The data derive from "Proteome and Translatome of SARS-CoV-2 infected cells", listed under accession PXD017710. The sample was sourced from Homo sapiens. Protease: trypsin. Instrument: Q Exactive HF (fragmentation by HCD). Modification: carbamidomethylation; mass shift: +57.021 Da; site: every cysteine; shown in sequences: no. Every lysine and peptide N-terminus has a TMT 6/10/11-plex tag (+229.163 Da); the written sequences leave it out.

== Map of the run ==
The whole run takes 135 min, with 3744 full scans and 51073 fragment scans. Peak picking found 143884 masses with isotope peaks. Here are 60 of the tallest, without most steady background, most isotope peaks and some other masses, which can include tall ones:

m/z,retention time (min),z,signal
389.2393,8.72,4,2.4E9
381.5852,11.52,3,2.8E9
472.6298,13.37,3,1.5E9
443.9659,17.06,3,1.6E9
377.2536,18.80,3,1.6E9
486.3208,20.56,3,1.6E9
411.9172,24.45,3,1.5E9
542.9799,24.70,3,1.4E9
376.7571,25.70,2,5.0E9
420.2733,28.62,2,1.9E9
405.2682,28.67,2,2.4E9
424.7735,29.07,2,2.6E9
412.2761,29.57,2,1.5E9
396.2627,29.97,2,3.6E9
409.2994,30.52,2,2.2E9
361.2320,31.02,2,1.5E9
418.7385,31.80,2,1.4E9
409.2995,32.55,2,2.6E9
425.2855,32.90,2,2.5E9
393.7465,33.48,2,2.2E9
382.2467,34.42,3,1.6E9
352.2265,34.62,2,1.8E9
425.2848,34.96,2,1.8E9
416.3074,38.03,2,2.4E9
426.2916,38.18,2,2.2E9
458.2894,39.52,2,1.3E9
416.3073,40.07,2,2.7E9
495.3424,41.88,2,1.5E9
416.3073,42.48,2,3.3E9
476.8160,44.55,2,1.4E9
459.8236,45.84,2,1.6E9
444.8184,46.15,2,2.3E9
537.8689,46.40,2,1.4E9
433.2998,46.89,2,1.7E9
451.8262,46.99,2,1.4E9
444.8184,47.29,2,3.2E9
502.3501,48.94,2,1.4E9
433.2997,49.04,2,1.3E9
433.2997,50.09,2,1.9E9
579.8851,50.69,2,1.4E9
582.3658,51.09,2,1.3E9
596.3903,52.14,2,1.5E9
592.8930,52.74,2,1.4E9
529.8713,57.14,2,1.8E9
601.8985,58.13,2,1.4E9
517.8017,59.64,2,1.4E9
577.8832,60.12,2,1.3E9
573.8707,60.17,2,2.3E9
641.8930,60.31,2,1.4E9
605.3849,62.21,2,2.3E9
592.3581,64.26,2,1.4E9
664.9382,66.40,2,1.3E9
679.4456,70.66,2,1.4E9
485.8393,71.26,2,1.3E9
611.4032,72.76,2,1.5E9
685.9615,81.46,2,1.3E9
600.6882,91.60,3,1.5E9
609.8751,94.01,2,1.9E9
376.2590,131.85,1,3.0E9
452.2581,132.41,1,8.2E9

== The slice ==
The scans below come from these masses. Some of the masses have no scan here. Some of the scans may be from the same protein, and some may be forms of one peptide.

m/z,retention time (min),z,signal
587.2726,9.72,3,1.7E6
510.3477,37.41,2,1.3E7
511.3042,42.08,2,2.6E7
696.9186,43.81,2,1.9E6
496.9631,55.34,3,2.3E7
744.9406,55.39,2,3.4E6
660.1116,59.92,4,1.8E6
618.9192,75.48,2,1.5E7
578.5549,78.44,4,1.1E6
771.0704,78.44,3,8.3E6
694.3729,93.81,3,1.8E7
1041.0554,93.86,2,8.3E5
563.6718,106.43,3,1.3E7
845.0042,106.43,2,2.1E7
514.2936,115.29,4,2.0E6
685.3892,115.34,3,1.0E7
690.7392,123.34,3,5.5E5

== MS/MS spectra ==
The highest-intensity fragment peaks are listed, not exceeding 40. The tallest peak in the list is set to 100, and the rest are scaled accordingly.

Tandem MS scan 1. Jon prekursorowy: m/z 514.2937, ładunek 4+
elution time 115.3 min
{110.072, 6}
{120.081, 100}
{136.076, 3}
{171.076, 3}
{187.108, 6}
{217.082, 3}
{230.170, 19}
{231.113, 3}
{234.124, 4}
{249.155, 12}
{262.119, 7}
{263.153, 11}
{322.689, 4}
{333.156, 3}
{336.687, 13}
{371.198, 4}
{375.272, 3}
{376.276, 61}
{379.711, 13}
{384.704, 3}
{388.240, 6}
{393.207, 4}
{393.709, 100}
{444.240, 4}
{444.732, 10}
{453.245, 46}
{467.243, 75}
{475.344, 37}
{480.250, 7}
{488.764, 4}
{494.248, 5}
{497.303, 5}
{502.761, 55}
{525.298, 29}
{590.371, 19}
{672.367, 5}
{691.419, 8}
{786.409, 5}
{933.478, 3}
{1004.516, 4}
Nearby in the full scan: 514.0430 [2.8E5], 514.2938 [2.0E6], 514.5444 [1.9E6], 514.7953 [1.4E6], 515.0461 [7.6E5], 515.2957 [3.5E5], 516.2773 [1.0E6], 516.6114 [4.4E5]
Identified fragments:
376.276,y1 +K
475.344,y2 +V
590.371,y3 +D
691.419,y4 +T
388.240,b2 +GT
525.298,b3 +H
263.153,b3^2
672.367,b4 +F
336.687,b4^2
786.409,b5 +N
393.709,b5^2
933.478,b6 +F
467.243,b6^2
1004.516,b7 +A
502.761,b7^2
384.704,b5-H2O^2
494.248,b7-NH3^2
497.303,a3
217.082,internal TD
234.124,internal FN-CO
262.119,internal FN
333.156,internal NFA
110.072,imm(H)
120.081,imm(F)
230.170,intact tag
Best hit: GTHFNFAIVFTDVK
Match confidence: 99%

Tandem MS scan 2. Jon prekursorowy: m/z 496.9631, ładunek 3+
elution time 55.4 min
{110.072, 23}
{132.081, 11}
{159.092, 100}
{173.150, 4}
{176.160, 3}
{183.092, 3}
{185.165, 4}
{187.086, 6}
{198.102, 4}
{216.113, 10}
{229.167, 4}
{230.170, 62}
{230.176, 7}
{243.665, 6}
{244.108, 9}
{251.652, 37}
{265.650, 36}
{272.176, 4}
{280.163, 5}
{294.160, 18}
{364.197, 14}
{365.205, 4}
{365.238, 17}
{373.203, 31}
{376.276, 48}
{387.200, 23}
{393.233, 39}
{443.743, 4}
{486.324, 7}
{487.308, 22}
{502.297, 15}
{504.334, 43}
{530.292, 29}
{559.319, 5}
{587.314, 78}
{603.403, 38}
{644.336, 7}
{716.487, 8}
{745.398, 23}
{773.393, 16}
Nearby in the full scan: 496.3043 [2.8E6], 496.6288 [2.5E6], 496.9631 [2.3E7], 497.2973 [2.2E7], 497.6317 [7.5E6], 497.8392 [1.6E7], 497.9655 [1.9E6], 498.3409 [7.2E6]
Identified fragments:
376.276,y1 +K
504.334,y2 +Q
603.403,y3 +V
716.487,y4 +I
393.233,b1 +Y
530.292,b2 +H
265.650,b2^2
587.314,b3 +G
294.160,b3^2
773.393,b4 +W
387.200,b4^2
443.743,b5^2 +I
486.324,y2-H2O
487.308,y2-NH3
365.238,a1
502.297,a2
559.319,a3
745.398,a4
216.113,internal GW-CO
244.108,internal GW
110.072,imm(H)
159.092,imm(W)
230.170,intact tag
Best hit: YHGWIVQK
Match confidence: 99%

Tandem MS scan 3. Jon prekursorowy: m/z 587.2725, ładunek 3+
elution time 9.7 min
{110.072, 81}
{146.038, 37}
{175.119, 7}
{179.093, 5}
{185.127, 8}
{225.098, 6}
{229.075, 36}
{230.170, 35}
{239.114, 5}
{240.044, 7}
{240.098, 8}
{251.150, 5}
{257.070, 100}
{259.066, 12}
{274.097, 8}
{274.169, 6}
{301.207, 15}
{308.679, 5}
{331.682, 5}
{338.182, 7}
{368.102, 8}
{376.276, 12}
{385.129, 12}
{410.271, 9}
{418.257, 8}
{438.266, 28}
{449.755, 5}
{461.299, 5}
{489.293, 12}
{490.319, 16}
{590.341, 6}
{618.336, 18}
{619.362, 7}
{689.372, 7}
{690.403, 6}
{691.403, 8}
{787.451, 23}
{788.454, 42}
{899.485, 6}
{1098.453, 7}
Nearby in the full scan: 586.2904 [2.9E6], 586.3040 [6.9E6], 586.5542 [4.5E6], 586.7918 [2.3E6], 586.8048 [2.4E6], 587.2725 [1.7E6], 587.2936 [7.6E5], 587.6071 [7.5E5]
Identified fragments:
175.119,y1 +R
338.182,y2 +Y
1098.453,y9
301.207,b1 +A
438.266,b2 +H
331.682,b4^2 +HS
410.271,a2
110.072,imm(H)
230.170,intact tag
Best hit: AHHSS[Dehydrated]QEMSSEYR
Match confidence: 15%
Lower-ranked matches: AHHSSQEMSS[Dehydrated]EYR, 10%; AHHSSQEMS[Dehydrated]SEYR, 10%; something unlisted, 65%
Positional isomers that this scan does not fully resolve.

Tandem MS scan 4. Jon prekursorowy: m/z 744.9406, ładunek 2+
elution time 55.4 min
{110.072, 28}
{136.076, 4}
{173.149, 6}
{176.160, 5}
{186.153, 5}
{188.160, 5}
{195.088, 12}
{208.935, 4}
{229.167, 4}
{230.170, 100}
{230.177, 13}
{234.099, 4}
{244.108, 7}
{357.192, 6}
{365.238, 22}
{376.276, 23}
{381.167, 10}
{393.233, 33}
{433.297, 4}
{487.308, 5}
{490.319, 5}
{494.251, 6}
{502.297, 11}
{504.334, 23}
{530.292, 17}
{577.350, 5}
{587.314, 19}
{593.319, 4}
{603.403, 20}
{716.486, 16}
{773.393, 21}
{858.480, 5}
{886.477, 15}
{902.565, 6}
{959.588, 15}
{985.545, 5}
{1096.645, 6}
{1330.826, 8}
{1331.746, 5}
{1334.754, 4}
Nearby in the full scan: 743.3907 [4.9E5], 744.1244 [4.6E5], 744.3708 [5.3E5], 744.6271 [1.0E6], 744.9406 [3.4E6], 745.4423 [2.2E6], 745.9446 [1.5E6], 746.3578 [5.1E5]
The same neutral mass as scan 2, in a different charge state and at about the same time. The peaks in common include scan 2's b1, b2, b3, b4, y1, y2, y3 and y4.
Identified fragments:
376.276,y1 +K
504.334,y2 +Q
603.403,y3 +V
716.486,y4 +I
902.565,y5 +W
959.588,y6 +G
1096.645,y7 +H
393.233,b1 +Y
530.292,b2 +H
587.314,b3 +G
773.393,b4 +W
886.477,b5 +I
985.545,b6 +V
487.308,y2-NH3
365.238,a1
502.297,a2
858.480,a5
195.088,internal HG
244.108,internal GW
357.192,internal GWI
381.167,internal HGW
494.251,internal HGWI
110.072,imm(H)
136.076,imm(Y)
230.170,intact tag
Best hit: YHGWIVQK
Match confidence: 99%

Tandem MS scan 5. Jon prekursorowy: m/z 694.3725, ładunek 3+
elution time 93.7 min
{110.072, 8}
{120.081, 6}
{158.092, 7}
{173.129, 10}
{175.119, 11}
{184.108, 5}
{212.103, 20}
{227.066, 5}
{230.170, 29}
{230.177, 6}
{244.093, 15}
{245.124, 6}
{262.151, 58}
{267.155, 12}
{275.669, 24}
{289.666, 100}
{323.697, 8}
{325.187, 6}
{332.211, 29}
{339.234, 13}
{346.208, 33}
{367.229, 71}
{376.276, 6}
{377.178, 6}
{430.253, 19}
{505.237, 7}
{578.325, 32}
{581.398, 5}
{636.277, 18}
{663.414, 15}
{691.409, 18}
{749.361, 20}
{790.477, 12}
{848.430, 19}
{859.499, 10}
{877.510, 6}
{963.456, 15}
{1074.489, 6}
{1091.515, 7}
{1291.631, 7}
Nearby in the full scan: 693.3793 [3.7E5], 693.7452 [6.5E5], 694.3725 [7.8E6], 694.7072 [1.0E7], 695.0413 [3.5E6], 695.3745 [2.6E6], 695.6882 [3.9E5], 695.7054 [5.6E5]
Identified fragments:
175.119,y1 +R
262.151,y2 +S
377.178,y3 +D
505.237,y4 +Q
636.277,y5 +M
749.361,y6 +L
848.430,y7 +V
963.456,y8 +D
1091.515,y9 +Q
1291.631,y11 +SL
367.229,b1 +H
578.325,b3 +PN
289.666,b3^2
691.409,b4 +I
346.208,b4^2
790.477,b5 +V
877.510,b6 +S
158.092,y1-NH3
245.124,y2-NH3
1074.489,y9-NH3
859.499,b6-H2O
430.253,b6-H2O^2
339.234,a1
663.414,a4
184.108,internal PN-CO
212.103,internal PN
244.093,internal QD
325.187,internal PNI
110.072,imm(H)
230.170,intact tag
Best hit: HPNIVSLQDVLMQDSR
Match confidence: 99%

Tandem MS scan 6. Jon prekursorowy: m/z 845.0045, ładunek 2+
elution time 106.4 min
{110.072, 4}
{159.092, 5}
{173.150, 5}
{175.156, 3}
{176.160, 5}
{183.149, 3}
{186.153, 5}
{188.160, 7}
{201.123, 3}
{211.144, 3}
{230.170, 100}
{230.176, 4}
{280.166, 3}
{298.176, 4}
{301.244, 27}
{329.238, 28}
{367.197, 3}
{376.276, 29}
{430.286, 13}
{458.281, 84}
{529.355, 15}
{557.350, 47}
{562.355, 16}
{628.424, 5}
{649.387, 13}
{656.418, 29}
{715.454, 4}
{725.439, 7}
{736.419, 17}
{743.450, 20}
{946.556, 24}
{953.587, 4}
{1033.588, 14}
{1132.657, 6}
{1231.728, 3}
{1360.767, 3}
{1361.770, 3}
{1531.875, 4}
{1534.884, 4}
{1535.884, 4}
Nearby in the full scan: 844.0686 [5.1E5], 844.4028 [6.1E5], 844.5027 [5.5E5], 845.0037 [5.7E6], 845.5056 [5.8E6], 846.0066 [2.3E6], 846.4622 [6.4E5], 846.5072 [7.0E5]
Identified fragments:
376.276,y1 +K
562.355,y2 +W
649.387,y3 +S
736.419,y4 +S
946.556,y6 +PL
1033.588,y7 +S
1132.657,y8 +V
1231.728,y9 +V
1360.767,y10 +E
329.238,b1 +V
458.281,b2 +E
557.350,b3 +V
656.418,b4 +V
743.450,b5 +S
953.587,b7 +PL
725.439,b5-H2O
301.244,a1
430.286,a2
529.355,a3
628.424,a4
715.454,a5
183.149,internal PL-CO
201.123,internal LS
211.144,internal PL
280.166,internal SPL-H2O
298.176,internal SPL
159.092,imm(W)
230.170,intact tag
1361.770,y10 13C
Best hit: VEVVSPLSSWK
Match confidence: 99%

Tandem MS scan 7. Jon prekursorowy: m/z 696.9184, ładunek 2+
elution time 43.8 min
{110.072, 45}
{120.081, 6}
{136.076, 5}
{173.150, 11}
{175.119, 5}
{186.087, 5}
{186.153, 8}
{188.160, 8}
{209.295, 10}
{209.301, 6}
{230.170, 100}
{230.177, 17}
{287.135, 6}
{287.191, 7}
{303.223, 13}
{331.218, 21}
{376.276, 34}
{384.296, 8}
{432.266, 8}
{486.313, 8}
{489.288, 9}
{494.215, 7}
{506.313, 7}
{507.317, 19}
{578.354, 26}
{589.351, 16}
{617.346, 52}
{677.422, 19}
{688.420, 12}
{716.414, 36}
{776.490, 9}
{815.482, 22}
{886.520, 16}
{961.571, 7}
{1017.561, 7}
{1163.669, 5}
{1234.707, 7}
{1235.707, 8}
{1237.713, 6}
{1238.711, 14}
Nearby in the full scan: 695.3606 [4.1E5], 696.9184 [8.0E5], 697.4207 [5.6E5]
Identified fragments:
376.276,y1 +K
507.317,y2 +M
578.354,y3 +A
677.422,y4 +V
776.490,y5 +V
961.571,y7 +GQ
331.218,b1 +T
432.266,b2 +T
489.288,b3 +G
617.346,b4 +Q
716.414,b5 +V
815.482,b6 +V
886.520,b7 +A
1017.561,b8 +M
303.223,a1
589.351,a4
688.420,a5
186.087,internal GQ
287.135,internal TGQ
230.170,intact tag
Best hit: TTGQVVAMK
Match confidence: 99%

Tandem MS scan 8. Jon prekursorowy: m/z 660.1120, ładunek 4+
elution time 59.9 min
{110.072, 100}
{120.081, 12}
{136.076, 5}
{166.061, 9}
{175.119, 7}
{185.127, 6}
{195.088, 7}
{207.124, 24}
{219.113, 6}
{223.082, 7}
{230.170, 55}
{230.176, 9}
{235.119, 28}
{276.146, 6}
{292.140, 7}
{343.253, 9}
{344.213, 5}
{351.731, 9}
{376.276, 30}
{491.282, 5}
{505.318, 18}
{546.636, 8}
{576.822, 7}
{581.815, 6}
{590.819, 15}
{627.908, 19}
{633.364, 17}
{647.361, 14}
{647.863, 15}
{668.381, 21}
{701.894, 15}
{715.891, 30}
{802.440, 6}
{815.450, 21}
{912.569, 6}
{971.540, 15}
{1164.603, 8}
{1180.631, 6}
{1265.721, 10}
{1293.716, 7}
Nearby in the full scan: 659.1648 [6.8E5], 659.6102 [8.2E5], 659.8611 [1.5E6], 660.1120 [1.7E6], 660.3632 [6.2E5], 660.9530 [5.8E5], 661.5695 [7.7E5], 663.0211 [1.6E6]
Identified fragments:
376.276,y1 +K
505.318,y2 +E
668.381,y3 +Y
815.450,y4 +F
971.540,y6 +GV
344.213,b1 +N
491.282,b2 +F
1180.631,b8
590.819,b8^2
1293.716,b9 +I
647.361,b9^2
715.891,b10^2 +H
802.440,b5-NH3
581.815,b8-H2O^2
1265.721,a9
195.088,internal HG
207.124,internal HP-CO
219.113,internal FA
235.119,internal HP
292.140,internal PHG
110.072,imm(H)
120.081,imm(F)
136.076,imm(Y)
230.170,intact tag
647.863,b9^2 13C
Best hit: NFATRPYTIHPHGVFYEK with an M+2 precursor
Match confidence: 99%

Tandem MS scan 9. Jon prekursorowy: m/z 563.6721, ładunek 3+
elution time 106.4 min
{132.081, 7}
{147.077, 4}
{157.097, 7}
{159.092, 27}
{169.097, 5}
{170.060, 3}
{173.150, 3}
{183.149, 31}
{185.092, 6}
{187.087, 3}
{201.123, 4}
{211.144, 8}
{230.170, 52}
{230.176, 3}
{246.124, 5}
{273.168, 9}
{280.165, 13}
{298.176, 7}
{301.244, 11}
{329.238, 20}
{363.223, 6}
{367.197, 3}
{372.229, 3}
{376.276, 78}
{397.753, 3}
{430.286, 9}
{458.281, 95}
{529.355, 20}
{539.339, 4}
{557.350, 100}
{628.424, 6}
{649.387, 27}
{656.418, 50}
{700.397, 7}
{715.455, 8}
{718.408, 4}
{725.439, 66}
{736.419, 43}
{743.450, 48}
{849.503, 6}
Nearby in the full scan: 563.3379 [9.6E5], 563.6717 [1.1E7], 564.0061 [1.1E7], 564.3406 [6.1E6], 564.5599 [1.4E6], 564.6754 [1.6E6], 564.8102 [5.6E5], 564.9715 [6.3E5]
Same neutral mass as scan 6, in a different charge state and at about the same time. Recurring here: that scan's b1, b2, b3, b4, b5, y1, y3 and y4.
Identified fragments:
376.276,y1 +K
649.387,y3 +SW
736.419,y4 +S
849.503,y5 +L
329.238,b1 +V
458.281,b2 +E
557.350,b3 +V
656.418,b4 +V
743.450,b5 +S
273.168,y2-NH3^2
718.408,y4-H2O
539.339,b3-H2O
725.439,b5-H2O
301.244,a1
430.286,a2
529.355,a3
628.424,a4
715.455,a5
157.097,internal SP-CO
183.149,internal PL-CO
185.092,internal SP
201.123,internal LS
211.144,internal PL
280.165,internal SPL-H2O
298.176,internal SPL
159.092,imm(W)
230.170,intact tag
Best hit: VEVVSPLSSWK
Match confidence: 99%

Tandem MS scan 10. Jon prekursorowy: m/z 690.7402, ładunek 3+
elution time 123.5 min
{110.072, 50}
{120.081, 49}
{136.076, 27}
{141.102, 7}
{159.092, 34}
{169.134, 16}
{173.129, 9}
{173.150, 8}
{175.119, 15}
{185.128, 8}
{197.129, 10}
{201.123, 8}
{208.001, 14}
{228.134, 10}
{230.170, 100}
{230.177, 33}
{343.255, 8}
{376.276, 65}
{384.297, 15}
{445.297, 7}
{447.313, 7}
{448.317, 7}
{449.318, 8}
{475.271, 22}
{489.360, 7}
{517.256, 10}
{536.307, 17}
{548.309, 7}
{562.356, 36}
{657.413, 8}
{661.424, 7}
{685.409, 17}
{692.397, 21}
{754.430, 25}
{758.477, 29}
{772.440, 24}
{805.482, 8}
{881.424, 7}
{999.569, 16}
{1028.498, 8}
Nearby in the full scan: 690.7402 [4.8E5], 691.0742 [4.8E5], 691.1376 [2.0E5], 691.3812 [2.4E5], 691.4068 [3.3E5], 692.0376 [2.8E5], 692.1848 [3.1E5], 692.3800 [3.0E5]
Identified fragments:
376.276,y1 +K
562.356,y2 +W
661.424,y3 +V
758.477,y4 +P
475.271,b3 +TGS
685.409,b5 +PL
772.440,b6 +S
999.569,b8 +LN
754.430,b6-H2O
657.413,a5
159.092,imm(W)
230.170,intact tag
Best hit: TGSPLSLNLAEPVWK
Match confidence: 99%

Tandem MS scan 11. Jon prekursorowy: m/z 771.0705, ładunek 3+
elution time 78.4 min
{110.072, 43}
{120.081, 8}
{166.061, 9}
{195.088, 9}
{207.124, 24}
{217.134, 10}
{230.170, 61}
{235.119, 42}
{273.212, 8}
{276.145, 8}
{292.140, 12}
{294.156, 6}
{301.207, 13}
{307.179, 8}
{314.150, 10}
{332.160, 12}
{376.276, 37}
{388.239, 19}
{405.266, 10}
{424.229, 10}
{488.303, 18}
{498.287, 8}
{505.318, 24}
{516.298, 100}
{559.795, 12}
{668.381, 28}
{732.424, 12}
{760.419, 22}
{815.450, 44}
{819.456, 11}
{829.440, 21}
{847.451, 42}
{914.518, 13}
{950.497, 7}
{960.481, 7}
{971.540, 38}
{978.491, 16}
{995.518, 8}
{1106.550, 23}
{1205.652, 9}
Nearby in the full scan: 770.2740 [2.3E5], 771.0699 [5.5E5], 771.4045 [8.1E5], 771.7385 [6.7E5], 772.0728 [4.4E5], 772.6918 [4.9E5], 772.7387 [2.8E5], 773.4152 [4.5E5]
Identified fragments:
376.276,y1 +K
505.318,y2 +E
668.381,y3 +Y
815.450,y4 +F
914.518,y5 +V
971.540,y6 +G
1205.652,y8 +PH
301.207,b1 +A
388.239,b2 +S
516.298,b3 +Q
760.419,b5 +PF
847.451,b6 +S
978.491,b7 +M
1106.550,b8 +Q
498.287,b3-H2O
829.440,b6-H2O
960.481,b7-H2O
273.212,a1
488.303,a3
732.424,a5
819.456,a6
950.497,a7
195.088,internal HG
207.124,internal PH-CO
235.119,internal PH
292.140,internal PHG
294.156,internal HGV
314.150,internal PFS-H2O
332.160,internal PFS
110.072,imm(H)
120.081,imm(F)
230.170,intact tag
Best hit: ASQPFSMQPHGVFYEK
Match confidence: 99%

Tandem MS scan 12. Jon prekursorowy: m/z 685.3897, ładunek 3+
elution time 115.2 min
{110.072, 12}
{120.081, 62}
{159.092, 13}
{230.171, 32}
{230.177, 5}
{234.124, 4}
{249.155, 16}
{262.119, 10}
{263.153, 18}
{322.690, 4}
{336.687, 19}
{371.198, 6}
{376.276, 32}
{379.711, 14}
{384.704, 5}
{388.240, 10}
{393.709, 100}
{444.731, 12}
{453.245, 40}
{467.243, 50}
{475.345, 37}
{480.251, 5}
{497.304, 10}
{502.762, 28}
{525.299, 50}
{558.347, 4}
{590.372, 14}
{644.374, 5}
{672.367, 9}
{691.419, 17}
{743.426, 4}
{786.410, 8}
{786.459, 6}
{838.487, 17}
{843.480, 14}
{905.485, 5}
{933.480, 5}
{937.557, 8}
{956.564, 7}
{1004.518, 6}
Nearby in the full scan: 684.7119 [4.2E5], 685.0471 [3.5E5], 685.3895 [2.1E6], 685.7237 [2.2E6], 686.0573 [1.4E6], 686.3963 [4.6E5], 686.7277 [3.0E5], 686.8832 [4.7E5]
Same neutral mass as scan 1, at another charge and at about the same time. The peaks in common include that scan's b6, b6^2, b7, b7^2, y1, y2, y3 and y4.
Identified fragments:
376.276,y1 +K
475.345,y2 +V
590.372,y3 +D
691.419,y4 +T
838.487,y5 +F
937.557,y6 +V
388.240,b2 +GT
525.299,b3 +H
263.153,b3^2
672.367,b4 +F
336.687,b4^2
786.410,b5 +N
393.709,b5^2
933.480,b6 +F
467.243,b6^2
1004.518,b7 +A
502.762,b7^2
384.704,b5-H2O^2
497.304,a3
644.374,a4
905.485,a6
234.124,internal FN-CO
262.119,internal FN
110.072,imm(H)
120.081,imm(F)
230.171,intact tag
Best hit: GTHFNFAIVFTDVK
Match confidence: 99%

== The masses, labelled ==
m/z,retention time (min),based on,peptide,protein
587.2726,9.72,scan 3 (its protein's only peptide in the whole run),AHHSS[Dehydrated]QEMSSEYR (only a guess),"PCYT2, if the peptide is right (rests on one peptide)"
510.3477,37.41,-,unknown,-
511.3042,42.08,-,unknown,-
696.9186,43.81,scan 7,TTGQVVAMK,CDK1
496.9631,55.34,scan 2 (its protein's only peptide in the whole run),YHGWIVQK,GLTP (rests on one peptide)
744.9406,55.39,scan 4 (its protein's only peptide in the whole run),YHGWIVQK,GLTP (rests on one peptide)
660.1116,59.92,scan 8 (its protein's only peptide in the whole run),NFATRPYTIHPHGVFYEK with an M+2 precursor,HEPH (rests on one peptide)
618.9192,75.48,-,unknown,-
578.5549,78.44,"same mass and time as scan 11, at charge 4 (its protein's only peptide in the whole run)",ASQPFSMQPHGVFYEK,HEPH (rests on one peptide)
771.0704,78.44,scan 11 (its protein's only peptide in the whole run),ASQPFSMQPHGVFYEK,HEPH (rests on one peptide)
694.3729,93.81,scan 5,HPNIVSLQDVLMQDSR,CDK1
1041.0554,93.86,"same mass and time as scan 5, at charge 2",HPNIVSLQDVLMQDSR,CDK1
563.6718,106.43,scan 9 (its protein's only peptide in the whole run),VEVVSPLSSWK,PIGU (rests on one peptide)
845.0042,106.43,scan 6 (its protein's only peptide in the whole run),VEVVSPLSSWK,PIGU (rests on one peptide)
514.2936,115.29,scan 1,GTHFNFAIVFTDVK,SAP18
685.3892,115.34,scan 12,GTHFNFAIVFTDVK,SAP18
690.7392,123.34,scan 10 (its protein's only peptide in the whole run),TGSPLSLNLAEPVWK,HERC2 (rests on one peptide)

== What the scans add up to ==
- Scans 5 and 7: 2 peptides of Cyclin-dependent kinase 1 (CDK1, P06493). These scans cover residues 25-33 and 60-75 of its 297 residues.
- Scans 8 and 11: 2 peptides of Hephaestin (HEPH, Q9BQS7). These scans cover residues 117-134 and 476-491 of its 1158 residues.